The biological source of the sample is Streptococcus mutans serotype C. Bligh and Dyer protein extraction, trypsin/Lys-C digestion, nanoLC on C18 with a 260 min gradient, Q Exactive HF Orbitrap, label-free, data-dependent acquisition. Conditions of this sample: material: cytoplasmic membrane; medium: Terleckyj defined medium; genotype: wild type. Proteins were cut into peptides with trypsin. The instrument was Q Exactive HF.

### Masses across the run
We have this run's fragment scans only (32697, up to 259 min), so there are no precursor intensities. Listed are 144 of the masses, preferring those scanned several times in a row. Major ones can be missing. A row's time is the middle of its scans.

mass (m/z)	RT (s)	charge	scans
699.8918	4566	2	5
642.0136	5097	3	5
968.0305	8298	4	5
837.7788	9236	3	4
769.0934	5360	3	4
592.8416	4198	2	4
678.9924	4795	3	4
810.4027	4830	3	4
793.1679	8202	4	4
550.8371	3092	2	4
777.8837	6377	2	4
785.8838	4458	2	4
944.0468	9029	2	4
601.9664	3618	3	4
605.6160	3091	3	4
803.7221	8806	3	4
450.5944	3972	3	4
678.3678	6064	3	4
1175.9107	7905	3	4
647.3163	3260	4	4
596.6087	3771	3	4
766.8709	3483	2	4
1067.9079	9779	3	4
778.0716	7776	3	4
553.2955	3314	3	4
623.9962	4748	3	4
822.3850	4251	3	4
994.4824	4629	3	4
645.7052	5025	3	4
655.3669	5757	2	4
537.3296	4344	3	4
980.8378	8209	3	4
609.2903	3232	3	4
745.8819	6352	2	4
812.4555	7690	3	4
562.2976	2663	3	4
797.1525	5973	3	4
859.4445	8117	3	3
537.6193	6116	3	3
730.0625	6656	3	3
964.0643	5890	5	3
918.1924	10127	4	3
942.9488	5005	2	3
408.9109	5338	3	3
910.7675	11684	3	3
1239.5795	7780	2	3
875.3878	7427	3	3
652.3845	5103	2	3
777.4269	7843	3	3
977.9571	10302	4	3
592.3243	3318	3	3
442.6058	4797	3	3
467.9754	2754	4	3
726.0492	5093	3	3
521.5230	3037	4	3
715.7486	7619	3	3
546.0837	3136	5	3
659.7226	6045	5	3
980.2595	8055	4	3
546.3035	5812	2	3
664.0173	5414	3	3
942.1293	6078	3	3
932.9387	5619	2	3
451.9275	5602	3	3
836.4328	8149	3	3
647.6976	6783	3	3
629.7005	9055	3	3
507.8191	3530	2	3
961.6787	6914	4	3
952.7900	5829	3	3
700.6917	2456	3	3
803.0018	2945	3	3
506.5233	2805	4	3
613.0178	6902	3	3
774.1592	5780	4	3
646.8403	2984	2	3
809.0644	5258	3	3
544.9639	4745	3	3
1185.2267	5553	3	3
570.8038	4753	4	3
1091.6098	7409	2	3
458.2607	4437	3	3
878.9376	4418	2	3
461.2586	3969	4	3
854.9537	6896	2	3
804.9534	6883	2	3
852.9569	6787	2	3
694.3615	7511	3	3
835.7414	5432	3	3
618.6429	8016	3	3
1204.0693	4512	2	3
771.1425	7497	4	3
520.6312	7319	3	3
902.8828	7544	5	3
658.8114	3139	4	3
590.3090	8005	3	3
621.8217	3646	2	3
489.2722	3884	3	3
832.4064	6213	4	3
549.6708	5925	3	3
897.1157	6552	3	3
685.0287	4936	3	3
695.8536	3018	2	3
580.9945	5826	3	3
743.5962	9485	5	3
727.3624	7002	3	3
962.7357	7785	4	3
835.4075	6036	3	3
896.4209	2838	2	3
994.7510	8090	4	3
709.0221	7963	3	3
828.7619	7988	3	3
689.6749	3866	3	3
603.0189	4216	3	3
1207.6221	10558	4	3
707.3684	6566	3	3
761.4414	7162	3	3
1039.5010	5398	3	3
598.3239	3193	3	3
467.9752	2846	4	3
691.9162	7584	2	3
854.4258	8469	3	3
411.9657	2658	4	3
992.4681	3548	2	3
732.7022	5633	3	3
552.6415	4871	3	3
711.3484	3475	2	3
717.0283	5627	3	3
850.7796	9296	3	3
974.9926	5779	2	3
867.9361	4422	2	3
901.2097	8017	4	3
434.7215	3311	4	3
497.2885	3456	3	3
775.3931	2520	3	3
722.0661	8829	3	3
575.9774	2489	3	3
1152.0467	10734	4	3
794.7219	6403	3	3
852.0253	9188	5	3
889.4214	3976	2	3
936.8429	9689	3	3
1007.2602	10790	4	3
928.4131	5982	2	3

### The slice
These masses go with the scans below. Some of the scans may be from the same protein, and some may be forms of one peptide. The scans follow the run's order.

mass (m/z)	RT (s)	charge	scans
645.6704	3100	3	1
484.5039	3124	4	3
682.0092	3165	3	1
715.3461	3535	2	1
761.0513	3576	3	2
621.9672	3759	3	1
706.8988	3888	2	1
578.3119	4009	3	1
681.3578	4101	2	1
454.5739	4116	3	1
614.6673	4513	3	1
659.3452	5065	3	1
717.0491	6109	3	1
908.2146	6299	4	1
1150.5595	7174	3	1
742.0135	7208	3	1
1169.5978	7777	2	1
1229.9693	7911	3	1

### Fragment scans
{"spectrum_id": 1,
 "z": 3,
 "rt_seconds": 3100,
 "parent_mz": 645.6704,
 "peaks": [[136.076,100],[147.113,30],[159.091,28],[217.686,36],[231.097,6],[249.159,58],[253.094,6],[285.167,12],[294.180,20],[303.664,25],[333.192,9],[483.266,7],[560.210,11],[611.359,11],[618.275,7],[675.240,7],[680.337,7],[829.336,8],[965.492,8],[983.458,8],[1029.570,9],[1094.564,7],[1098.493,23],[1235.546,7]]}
Candidate peptides:
1) RQPTKTEETALEFAWK 0.99
Protein: Bifunctional purine biosynthesis protein PurH (purH, Q8DWK8)
Fragment matches: y(1) (147.113); imm(W) (159.091); b(2) (285.167); b(5) (611.359); y(2) (333.192); y(8) (965.492); b(4) (483.266); y(5) (680.337); y(9) (1094.564)

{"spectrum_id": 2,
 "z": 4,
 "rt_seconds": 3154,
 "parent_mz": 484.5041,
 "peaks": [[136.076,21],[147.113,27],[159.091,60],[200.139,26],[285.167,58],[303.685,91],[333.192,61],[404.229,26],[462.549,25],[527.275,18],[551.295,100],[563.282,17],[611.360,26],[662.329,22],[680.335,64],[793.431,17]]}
The same neutral mass as scan 1, at another charge. Shared peaks include that scan's b(2), b(5), y(1), y(2) and y(5).
Candidate peptides:
1) RQPTKTEETALEFAWK 0.99
Protein: Bifunctional purine biosynthesis protein PurH (purH, Q8DWK8)
Fragment matches: y(4) (551.295); y(5) (680.335); y(2) (333.192); imm(W) (159.091); b(2) (285.167); y(1) (147.113); y(3) (404.229); b(5) (611.360); y(5)-H2O (662.329); b(9)-H2O²⁺ (527.275); b(10)-NH3²⁺ (563.282); y(6) (793.431)

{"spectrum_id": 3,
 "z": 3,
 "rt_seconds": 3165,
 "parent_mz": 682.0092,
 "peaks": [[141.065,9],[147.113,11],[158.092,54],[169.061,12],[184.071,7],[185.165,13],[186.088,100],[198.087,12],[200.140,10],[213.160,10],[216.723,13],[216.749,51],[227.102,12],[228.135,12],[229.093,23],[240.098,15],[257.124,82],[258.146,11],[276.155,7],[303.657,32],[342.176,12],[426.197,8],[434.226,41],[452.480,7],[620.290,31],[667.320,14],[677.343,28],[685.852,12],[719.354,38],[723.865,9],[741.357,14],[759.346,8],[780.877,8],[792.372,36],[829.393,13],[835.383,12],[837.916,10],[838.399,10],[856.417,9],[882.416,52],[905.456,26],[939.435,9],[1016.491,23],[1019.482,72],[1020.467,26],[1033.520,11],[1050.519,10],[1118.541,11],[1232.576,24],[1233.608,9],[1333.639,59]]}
Candidate peptides:
1) NAALNNITNVHYVADSAEK 0.99
Protein: Uncharacterized RNA methyltransferase SMU_788 (SMU_788, Q8DUV4)
Fragment matches: b(2) (186.088); b(3) (257.124); y(9) (1019.482); y(12) (1333.639); a(2) (158.092); y(8) (882.416); y(4) (434.226); y(7) (719.354); y(6) (620.290); y(11) (1232.576); NN internal (229.093); b(3)-NH3 (240.098); y(12)²⁺ (667.320); y(15)-NH3²⁺ (829.393); LN internal (228.135); b(2)-NH3 (169.061); LNN internal (342.176); y(10) (1118.541); y(1) (147.113); y(2)-H2O (258.146); LN-CO internal (200.140); y(15)²⁺ (837.916); y(13)²⁺ (723.865); y(14)²⁺ (780.877); y(2) (276.155)
Apparently also in the isolation window: SAYKDYKPEVTAQVIQLDSEDKAK, charge 4, m/z 682.35; its peaks: y(6) (677.343); y(7) (792.372); b(7) (856.417); y(8) (905.456); y(9) (1033.520)

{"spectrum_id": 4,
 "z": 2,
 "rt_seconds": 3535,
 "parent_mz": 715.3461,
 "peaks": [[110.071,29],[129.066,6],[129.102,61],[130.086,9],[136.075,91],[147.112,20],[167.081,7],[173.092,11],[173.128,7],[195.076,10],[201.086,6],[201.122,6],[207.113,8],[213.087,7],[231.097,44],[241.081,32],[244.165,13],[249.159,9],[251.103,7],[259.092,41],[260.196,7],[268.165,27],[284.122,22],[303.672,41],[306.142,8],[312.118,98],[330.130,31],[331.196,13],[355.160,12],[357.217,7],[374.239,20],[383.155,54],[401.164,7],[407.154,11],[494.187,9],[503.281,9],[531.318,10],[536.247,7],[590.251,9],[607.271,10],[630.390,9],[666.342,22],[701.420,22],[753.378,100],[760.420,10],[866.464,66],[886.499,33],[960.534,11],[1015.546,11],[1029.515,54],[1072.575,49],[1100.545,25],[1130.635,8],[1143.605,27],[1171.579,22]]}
Candidate peptides:
1) EEAAYLSYENIK 0.99
Protein: Probable tRNA sulfurtransferase (thiI, Q8DUR1)
Fragment matches: y(6) (753.378); b(3)-H2O (312.118); imm(Y) (136.075); y(7) (866.464); y(1)-H2O (129.102); y(8) (1029.515); b(4)-H2O (383.155); a(2) (231.097); b(2) (259.092); b(2)-H2O (241.081); b(3) (330.130); y(9) (1100.545); y(5) (666.342); y(10) (1171.579); y(1) (147.112); y(3) (374.239); EA-CO internal (173.092); YEN internal (407.154); y(4) (503.281); SYEN internal (494.187); y(1)-NH3 (130.086); AAY internal (306.142); b(4) (401.164); SY internal (251.103); LS-CO internal (173.128); y(3)-NH3 (357.217); y(2) (260.196); EA internal (201.086); LS internal (201.122)
Apparently also in the isolation window: KLDFAHANDGISLTTQVSPK, charge 3, m/z 714.71; its peaks: y(2) (244.165); y(3) (331.196); y(7) (760.420); y(9) (960.534); y(11) (1130.635)

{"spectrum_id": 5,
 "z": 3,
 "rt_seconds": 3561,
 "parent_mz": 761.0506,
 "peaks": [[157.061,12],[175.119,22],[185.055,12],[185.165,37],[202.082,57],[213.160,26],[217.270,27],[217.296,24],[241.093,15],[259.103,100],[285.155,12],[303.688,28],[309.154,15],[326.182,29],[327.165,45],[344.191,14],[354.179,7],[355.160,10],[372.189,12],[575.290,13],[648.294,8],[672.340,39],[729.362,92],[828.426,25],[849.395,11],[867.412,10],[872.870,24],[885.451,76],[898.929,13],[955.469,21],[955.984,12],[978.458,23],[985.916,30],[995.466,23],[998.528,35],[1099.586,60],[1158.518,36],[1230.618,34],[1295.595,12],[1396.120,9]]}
Candidate peptides:
1) SNGIIVTNDHMTLGVGPGQTNR 0.99
Protein: Bifunctional purine biosynthesis protein PurH (purH, Q8DWK8)
Fragment matches: b(3) (259.103); y(7) (729.362); y(9) (885.451); y(11) (1099.586); b(2) (202.082); y(6) (672.340); IV-CO internal (185.165); y(10) (998.528); y(12) (1230.618); IV internal (213.160); y(8) (828.426); y(1) (175.119); y(18)²⁺ (955.469); b(3)-H2O (241.093); a(4) (344.191); y(5) (575.290); y(17)²⁺ (898.929); b(2)-NH3 (185.055); b(4) (372.189); NGI internal (285.155); y(16)²⁺ (849.395); b(4)-NH3 (355.160); b(4)-H2O (354.179)

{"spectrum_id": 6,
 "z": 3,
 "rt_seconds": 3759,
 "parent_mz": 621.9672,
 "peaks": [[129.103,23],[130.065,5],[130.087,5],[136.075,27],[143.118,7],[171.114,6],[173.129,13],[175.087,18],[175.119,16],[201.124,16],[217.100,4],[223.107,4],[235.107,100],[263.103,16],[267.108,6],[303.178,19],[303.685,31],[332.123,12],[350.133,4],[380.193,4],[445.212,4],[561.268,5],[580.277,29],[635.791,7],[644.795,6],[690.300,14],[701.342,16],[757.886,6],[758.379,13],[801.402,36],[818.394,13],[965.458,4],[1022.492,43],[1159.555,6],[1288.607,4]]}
Candidate peptides:
1) DFSLIEHGFKEEEQR 0.99
Protein: Phosphomethylpyrimidine kinase (ALKD2, A0A0M3KL00)
Fragment matches: a(2) (235.107); y(8) (1022.492); y(13)²⁺ (801.402); y(9)²⁺ (580.277); y(2) (303.178); SL internal (201.124); y(11)²⁺ (701.342); y(1) (175.119); b(2) (263.103); y(5) (690.300); y(6) (818.394); SL-CO internal (173.129); b(3)-H2O (332.123); y(10)-H2O²⁺ (635.791); y(12)²⁺ (757.886); y(9) (1159.555); EH internal (267.108); y(10)²⁺ (644.795); y(4) (561.268); y(7) (965.458); b(4)-H2O (445.212); y(10) (1288.607); b(3) (350.133); IEH internal (380.193)

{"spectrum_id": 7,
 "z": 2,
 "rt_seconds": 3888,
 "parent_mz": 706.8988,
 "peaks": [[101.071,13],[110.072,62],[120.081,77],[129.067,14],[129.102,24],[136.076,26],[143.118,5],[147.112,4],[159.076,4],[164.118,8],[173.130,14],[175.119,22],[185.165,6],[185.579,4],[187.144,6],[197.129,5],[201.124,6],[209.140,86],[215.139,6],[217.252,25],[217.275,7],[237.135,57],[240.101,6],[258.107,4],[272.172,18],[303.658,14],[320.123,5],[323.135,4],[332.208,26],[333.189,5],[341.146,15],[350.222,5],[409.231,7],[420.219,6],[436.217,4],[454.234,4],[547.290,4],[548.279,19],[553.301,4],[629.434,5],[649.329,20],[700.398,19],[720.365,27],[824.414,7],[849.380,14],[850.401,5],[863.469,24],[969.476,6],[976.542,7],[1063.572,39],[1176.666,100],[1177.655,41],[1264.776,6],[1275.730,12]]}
Candidate peptides:
1) HVLSIYPEVSIR 0.99
Protein: Probable tRNA sulfurtransferase (thiI, Q8DUR1)
Fragment matches: y(10) (1176.666); a(2) (209.140); imm(H) (110.072); b(2) (237.135); y(9) (1063.572); b(3)-H2O (332.208); imm(Y) (136.076); y(7) (863.469); y(1) (175.119); y(6) (700.398); LS-CO internal (173.130); y(11) (1275.730); y(8) (976.542); LS internal (201.124); b(3) (350.222)

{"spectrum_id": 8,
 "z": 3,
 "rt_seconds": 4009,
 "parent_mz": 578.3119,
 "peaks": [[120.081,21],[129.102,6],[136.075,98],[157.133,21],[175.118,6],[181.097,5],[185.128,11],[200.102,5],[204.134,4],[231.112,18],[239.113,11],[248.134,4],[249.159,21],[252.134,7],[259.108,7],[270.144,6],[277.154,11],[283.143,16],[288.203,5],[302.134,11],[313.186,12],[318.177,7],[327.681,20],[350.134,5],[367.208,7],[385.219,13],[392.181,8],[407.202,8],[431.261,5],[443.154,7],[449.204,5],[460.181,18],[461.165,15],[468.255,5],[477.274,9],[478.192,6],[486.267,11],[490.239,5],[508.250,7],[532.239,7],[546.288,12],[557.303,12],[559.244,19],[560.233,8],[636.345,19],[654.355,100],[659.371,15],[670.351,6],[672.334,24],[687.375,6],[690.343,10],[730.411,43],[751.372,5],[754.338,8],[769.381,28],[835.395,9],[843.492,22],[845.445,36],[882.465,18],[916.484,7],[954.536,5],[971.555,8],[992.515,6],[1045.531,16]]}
Candidate peptides:
1) ALPTAYSIASAQQLNGK 0.90
Protein: Bifunctional purine biosynthesis protein PurH (purH, Q8DWK8)
Fragment matches: imm(Y) (136.075); y(8) (845.445); a(2) (157.133); b(2) (185.128); y(9) (916.484); PTA-H2O internal (252.134); y(3) (318.177); y(1)-H2O (129.102); PTA internal (270.144); y(6) (687.375); y(6)-NH3 (670.351); y(4) (431.261); y(2) (204.134)
Apparently also in the isolation window: QFSDVIYLDPATHTK, charge 3, m/z 578.96; its peaks: y(3) (385.219); b(4) (478.192); y(4) (486.267); y(5) (557.303); y(6) (654.355); b(6) (690.343); y(7) (769.381); y(8) (882.465); y(9) (1045.531)

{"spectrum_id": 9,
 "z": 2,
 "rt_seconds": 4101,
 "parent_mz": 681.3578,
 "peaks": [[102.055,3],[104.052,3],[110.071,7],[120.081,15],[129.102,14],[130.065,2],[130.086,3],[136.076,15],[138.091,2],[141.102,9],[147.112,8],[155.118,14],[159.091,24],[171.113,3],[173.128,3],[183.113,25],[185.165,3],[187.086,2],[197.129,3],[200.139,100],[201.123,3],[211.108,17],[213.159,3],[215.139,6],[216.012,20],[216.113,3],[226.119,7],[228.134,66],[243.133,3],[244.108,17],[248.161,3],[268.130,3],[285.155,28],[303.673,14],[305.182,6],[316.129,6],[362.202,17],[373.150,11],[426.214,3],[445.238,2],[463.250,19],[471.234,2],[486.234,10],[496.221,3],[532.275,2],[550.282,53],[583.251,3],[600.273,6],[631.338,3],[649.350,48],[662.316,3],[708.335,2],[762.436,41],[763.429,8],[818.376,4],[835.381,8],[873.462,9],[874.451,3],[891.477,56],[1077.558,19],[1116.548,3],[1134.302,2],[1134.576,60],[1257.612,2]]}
Candidate peptides:
1) NLGWEIVSTGGTK 0.99
Protein: Bifunctional purine biosynthesis protein PurH (purH, Q8DWK8)
Fragment matches: a(2) (200.139); b(2) (228.134); y(11) (1134.576); y(9) (891.477); y(6) (550.282); y(7) (649.350); y(8) (762.436); b(3) (285.155); imm(W) (159.091); y(5) (463.250); y(10) (1077.558); GW internal (244.108); y(4) (362.202); b(2)-NH3 (211.108); y(1)-H2O (129.102); GWE internal (373.150); LGWE internal (486.234); y(9)-H2O (873.462); y(1) (147.112); b(5) (600.273); y(3) (305.182); WE internal (316.129); EI-CO internal (215.139); b(3)-NH3 (268.130); GW-CO internal (216.113); IV internal (213.159); y(7)-H2O (631.338); LG internal (171.113); y(9)-NH3 (874.451); IV-CO internal (185.165); b(5)-NH3 (583.251); y(1)-NH3 (130.086); imm(E) (102.055); y(2) (248.161); EI internal (243.133); b(4) (471.234); y(6)-H2O (532.275); y(5)-H2O (445.238)

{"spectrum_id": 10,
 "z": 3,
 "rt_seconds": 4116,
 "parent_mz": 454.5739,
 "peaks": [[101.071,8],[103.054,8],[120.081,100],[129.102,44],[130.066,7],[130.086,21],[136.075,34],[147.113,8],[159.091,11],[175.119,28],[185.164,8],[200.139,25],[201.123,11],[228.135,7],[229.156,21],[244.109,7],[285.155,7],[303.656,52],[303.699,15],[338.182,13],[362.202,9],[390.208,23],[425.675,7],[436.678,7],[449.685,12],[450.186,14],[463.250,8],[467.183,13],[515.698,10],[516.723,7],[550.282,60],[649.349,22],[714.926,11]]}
The same neutral mass as scan 9, in a different charge state and at about the same time. The peaks in common include scan 9's b(2), b(3), y(1), y(4), y(5), y(6) and y(7).
Candidate peptides:
1) NLGWEIVSTGGTK 0.99
Protein: Bifunctional purine biosynthesis protein PurH (purH, Q8DWK8)
Fragment matches: y(6) (550.282); y(1)-H2O (129.102); a(2) (200.139); y(7) (649.349); y(1)-NH3 (130.086); imm(W) (159.091); y(4) (362.202); y(5) (463.250); y(1) (147.113); b(2) (228.135); b(3) (285.155)

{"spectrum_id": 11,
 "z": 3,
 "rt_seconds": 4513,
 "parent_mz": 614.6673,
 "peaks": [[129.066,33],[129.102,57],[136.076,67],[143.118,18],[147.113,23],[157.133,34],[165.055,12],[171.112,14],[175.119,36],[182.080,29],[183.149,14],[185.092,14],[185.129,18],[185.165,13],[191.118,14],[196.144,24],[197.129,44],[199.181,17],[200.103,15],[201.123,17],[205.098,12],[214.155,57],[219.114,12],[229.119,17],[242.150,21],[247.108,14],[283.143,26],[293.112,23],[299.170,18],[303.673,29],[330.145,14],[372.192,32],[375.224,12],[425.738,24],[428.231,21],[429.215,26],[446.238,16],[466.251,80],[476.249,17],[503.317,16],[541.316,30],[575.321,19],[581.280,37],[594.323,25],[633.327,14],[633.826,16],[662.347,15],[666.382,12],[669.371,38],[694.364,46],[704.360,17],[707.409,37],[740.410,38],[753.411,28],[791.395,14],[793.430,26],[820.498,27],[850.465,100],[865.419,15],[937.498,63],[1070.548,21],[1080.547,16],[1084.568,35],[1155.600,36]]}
Candidate peptides:
1) QIFGIQAFSPSYKVEK 0.99
Protein: Probable tRNA sulfurtransferase (thiI, Q8DUR1)
Fragment matches: y(7) (850.465); imm(Y) (136.076); y(8) (937.498); a(2) (214.155); y(1)-H2O (129.102); b(7)-H2O (740.410); b(6)-H2O (669.371); y(10) (1155.600); y(9) (1084.568); b(3)-NH3 (372.192); b(5)-H2O (541.316); y(6) (753.411); b(4)-NH3 (429.215); y(7)²⁺ (425.738); y(1) (147.113); b(4)-H2O (428.231); b(2) (242.150); PSYKV internal (575.321); GI-CO internal (143.118); GIQ internal (299.170); PSYKVE internal (704.360); VE internal (229.119); PSYK internal (476.249); VE-CO internal (201.123); y(4) (503.317); b(4) (446.238); y(11)-NH3²⁺ (633.826); QA internal (200.103); SP internal (185.092); AF-CO internal (191.118); GI internal (171.112); y(11)-H2O²⁺ (633.327); AF internal (219.114); FG internal (205.098); y(3) (375.224); y(5) (666.382)
Apparently also in the isolation window: EGLM(ox)TTIHAYTGDQMVLDGPHR, charge 4, m/z 615.29; its peaks: y(1) (175.119); y(4) (466.251); y(5) (581.280); y(6) (694.364); y(7) (793.430)

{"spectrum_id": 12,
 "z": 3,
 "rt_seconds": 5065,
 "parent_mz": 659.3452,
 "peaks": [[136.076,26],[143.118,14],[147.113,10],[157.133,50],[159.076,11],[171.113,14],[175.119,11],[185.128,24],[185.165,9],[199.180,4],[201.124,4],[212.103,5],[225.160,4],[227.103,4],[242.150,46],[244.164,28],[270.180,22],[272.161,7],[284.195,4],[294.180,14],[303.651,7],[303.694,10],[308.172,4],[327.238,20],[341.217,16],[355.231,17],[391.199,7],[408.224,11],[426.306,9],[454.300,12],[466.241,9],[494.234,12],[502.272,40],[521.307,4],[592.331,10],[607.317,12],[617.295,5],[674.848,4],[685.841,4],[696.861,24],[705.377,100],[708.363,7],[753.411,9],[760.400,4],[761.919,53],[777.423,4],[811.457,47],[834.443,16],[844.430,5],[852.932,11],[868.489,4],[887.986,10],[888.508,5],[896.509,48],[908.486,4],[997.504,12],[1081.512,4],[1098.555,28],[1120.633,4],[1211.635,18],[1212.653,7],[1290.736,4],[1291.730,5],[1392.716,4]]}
Candidate peptides:
1) TGIADLGHLTYGQQLNFK 0.99
Protein: Uncharacterized RNA methyltransferase SMU_788 (SMU_788, Q8DUV4)
Fragment matches: GIA internal (242.150); a(3) (244.164); y(9) (1098.555); imm(Y) (136.076); y(10) (1211.635); y(7) (834.443); y(2) (294.180); y(8) (997.504); y(15)²⁺ (852.932); b(2) (159.076); y(3) (408.224); y(1) (147.113); y(3)-NH3 (391.199); b(3) (272.161); y(15)-NH3²⁺ (844.430); y(4) (521.307); LGH internal (308.172); y(11)²⁺ (674.848); y(6) (777.423); y(6)-NH3 (760.400)

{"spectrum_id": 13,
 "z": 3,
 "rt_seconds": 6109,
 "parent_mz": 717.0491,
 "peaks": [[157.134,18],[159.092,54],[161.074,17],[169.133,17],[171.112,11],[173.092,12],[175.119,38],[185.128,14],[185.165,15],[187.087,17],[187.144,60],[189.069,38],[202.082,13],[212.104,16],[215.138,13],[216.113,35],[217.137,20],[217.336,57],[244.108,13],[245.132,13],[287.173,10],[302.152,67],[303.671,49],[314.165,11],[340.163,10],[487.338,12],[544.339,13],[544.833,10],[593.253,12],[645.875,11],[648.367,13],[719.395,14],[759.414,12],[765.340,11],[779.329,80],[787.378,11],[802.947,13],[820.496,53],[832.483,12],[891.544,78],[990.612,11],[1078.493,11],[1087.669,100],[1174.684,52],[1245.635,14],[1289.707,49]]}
Candidate peptides:
1) GMLMLSGGIDSPVAGYLALKR 0.90
Protein: Probable tRNA sulfurtransferase (thiI, Q8DUR1)
Fragment matches: y(10) (1087.669); y(8) (891.544); b(3) (302.152); y(7) (820.496); y(11) (1174.684); y(12) (1289.707); b(2) (189.069); y(1) (175.119); ML-CO internal (217.137); LA-CO internal (157.134); a(2) (161.074); LA internal (185.128); y(10)²⁺ (544.339); ML internal (245.132); SGG internal (202.082); y(4) (487.338); GI internal (171.112); y(9) (990.612)

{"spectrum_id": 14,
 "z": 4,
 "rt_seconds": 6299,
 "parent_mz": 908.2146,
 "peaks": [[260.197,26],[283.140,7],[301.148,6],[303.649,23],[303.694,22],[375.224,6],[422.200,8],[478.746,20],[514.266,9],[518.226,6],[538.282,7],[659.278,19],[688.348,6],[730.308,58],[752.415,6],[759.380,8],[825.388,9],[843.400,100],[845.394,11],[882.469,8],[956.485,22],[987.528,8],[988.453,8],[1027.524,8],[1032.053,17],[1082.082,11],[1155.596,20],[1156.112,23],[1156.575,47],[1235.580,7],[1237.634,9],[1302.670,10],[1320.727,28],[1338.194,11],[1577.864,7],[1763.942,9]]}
Candidate peptides:
1) HTAAYDALIAEYFTAQVGEEKPEKLTLTYDLK selected as M+1 0.50
2) HTAAYDALIAEYFTAQ(deam)VGEEKPEKLTLTYDLK 0.35
3) none of these 0.15
Deamidation and a 13C precursor both add about 1 Da.
Protein: Bifunctional purine biosynthesis protein PurH (purH, Q8DWK8)
Fragment matches, assuming the first: b(8) (843.400); b(7) (730.308); b(11) (1156.575); y(11) (1320.727); y(2) (260.197); b(9) (956.485); y(20)²⁺ (1155.596); b(9)²⁺ (478.746); b(6) (659.278); y(19)²⁺ (1082.082); b(10)²⁺ (514.266); b(8)-H2O (825.388); y(15) (1763.942); b(8)²⁺ (422.200); y(15)²⁺ (882.469); y(17)-NH3²⁺ (987.528); b(10) (1027.524); y(13) (1577.864); y(4) (538.282); y(6) (752.415); y(3) (375.224)

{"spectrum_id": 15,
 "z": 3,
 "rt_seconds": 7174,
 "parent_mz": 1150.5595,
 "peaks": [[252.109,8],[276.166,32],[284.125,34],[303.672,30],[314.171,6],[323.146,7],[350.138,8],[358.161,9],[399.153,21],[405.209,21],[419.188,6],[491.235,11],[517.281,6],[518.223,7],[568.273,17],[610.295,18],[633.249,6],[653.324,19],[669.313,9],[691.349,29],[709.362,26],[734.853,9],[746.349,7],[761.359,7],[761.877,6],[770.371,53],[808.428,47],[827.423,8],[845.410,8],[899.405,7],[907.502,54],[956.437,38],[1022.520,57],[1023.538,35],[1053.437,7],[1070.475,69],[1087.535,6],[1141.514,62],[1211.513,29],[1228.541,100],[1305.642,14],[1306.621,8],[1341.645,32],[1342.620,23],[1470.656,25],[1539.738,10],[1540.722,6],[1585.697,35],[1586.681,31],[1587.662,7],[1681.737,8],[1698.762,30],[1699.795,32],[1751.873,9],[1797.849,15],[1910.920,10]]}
Candidate peptides:
1) NHASVTVVVDPADYAEILDELSANGETSFETR 0.90
Protein: Bifunctional purine biosynthesis protein PurH (purH, Q8DWK8)
Fragment matches: b(10) (1022.520); b(9) (907.502); b(15)²⁺ (770.371); b(8) (808.428); DPA internal (284.125); y(2) (276.166); b(7)-H2O (691.349); b(7) (709.362); y(3) (405.209); DPAD internal (399.153); b(13)²⁺ (653.324); b(6) (610.295); b(13) (1305.642); b(5)-H2O (491.235); y(17) (1910.920); b(15) (1539.738); b(14)²⁺ (734.853); LDE internal (358.161); b(2) (252.109); PADYA internal (518.223); b(3) (323.146); b(15)-H2O²⁺ (761.359); VVD internal (314.171)

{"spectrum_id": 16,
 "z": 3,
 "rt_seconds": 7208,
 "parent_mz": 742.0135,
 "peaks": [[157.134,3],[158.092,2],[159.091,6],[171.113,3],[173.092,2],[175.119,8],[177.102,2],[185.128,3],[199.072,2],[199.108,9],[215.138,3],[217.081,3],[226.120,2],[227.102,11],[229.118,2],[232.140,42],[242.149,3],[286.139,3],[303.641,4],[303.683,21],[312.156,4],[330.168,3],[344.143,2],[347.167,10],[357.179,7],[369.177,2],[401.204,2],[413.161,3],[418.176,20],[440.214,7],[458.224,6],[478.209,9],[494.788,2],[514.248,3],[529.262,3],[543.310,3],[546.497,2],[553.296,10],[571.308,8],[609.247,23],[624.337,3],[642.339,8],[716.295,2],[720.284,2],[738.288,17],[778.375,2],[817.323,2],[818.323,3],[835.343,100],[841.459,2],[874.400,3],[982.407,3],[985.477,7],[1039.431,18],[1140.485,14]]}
Candidate peptides:
1) AGIDTIAIDDVTGFPEMMDGR 0.99
Protein: Bifunctional purine biosynthesis protein PurH (purH, Q8DWK8)
Fragment matches: y(7) (835.343); y(2) (232.140); y(5) (609.247); y(7)²⁺ (418.176); y(9) (1039.431); y(6) (738.288); y(10) (1140.485); PE internal (227.102); y(3) (347.167); b(6)-H2O (553.296); PE-CO internal (199.108); y(4) (478.209); y(1) (175.119); b(6) (571.308); b(7) (642.339); b(10) (985.477); b(4) (357.179); b(5)-H2O (440.214); b(5) (458.224); IA-CO internal (157.134); GI internal (171.113); y(8) (982.407); DT internal (217.081); IA internal (185.128); a(6) (543.310); b(3) (242.149); b(7)-H2O (624.337); TI internal (215.138); GID internal (286.139); y(7)-NH3 (818.323); DTIA internal (401.204); y(7)-H2O (817.323); DT-H2O internal (199.072); y(1)-NH3 (158.092); ID internal (229.118); y(6)-H2O (720.284); IDD internal (344.143)

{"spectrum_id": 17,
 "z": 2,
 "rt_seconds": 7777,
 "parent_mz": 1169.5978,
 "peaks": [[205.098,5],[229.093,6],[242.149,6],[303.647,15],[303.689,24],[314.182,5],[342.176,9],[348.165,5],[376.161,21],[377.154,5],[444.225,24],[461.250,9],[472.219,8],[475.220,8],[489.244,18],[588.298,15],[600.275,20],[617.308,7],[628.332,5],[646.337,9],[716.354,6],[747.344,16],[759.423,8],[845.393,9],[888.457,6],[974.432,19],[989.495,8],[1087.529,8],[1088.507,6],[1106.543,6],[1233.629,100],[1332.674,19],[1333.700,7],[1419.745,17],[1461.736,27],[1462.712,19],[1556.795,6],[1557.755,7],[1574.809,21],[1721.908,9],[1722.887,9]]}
Candidate peptides:
1) FGGNIQFIEVPFTEIQEEIK 0.99
Protein: Probable tRNA sulfurtransferase (thiI, Q8DUR1)
Fragment matches: y(10) (1233.629); y(12) (1461.736); b(4) (376.161); y(13) (1574.809); b(6)-NH3 (600.275); b(12)-NH3 (1332.674); b(5) (489.244); b(7)-NH3 (747.344); PFTEI internal (588.298); y(5) (646.337); GGNI internal (342.176); a(5) (461.250); y(14) (1721.908); PFTE internal (475.220); y(8) (989.495); y(6) (759.423); b(5)-NH3 (472.219); b(6) (617.308); y(7) (888.457); IQ internal (242.149); PFTEIQ internal (716.354); y(13)-H2O (1556.795); GGN internal (229.093); y(5)-H2O (628.332); a(4) (348.165); b(2) (205.098)

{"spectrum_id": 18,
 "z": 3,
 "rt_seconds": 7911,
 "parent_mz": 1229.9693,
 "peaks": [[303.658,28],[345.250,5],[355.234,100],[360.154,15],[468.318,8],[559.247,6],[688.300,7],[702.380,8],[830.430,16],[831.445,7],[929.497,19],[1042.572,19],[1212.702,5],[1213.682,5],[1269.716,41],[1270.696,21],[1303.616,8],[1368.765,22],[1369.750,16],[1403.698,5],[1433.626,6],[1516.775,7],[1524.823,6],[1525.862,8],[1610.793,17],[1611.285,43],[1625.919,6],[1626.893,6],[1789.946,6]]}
Candidate peptides:
1) ILQLPFDAQEASEAEKEYTGVVGGLLVQNQDVVK 0.90
Protein: Bifunctional purine biosynthesis protein PurH (purH, Q8DWK8)
Fragment matches: b(3) (355.234); y(30)²⁺ isotope (1611.285); y(12) (1269.716); y(13) (1368.765); y(8) (929.497); y(9) (1042.572); y(30)²⁺ (1610.793); y(7) (830.430); PFD internal (360.154); y(6) (702.380); b(4) (468.318); PFDAQ internal (559.247); y(16) (1625.919); y(11) (1212.702); y(3) (345.250)

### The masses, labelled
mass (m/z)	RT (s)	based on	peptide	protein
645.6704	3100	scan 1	RQPTKTEETALEFAWK	purH
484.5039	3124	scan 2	RQPTKTEETALEFAWK	purH
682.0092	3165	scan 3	NAALNNITNVHYVADSAEK	SMU_788
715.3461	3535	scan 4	EEAAYLSYENIK	thiI
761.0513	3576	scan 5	SNGIIVTNDHMTLGVGPGQTNR	purH
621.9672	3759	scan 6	DFSLIEHGFKEEEQR	ALKD2
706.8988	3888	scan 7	HVLSIYPEVSIR	thiI
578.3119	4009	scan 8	ALPTAYSIASAQQLNGK	purH
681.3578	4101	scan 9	NLGWEIVSTGGTK	purH
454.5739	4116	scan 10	NLGWEIVSTGGTK	purH
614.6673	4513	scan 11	QIFGIQAFSPSYKVEK	thiI
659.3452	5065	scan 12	TGIADLGHLTYGQQLNFK	SMU_788
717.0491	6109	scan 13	GMLMLSGGIDSPVAGYLALKR	thiI
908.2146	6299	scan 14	HTAAYDALIAEYFTAQVGEEKPEKLTLTYDLK selected as M+1 (uncertain)	purH
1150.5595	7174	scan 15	NHASVTVVVDPADYAEILDELSANGETSFETR	purH
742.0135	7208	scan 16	AGIDTIAIDDVTGFPEMMDGR	purH
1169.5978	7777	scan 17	FGGNIQFIEVPFTEIQEEIK	thiI
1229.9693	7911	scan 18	ILQLPFDAQEASEAEKEYTGVVGGLLVQNQDVVK	purH

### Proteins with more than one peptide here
- Scans 1, 2, 5, 8, 9, 10, 14, 15, 16 and 18: 8 peptides of Bifunctional purine biosynthesis protein PurH (purH, Q8DWK8). These scans cover residues 24-36, 42-62, 137-168, 178-209, 228-244, 351-384, 396-411 and 418-439 of its 515 residues.
- Scans 3 and 12: 2 peptides of Uncharacterized RNA methyltransferase SMU_788 (SMU_788, Q8DUV4). These scans cover residues 78-95 and 345-363 of its 451 residues.
- Scans 4, 7, 11, 13 and 17: 5 peptides of Probable tRNA sulfurtransferase (thiI, Q8DUR1). These scans cover residues 33-44, 68-83, 156-167, 180-200 and 233-252 of its 405 residues.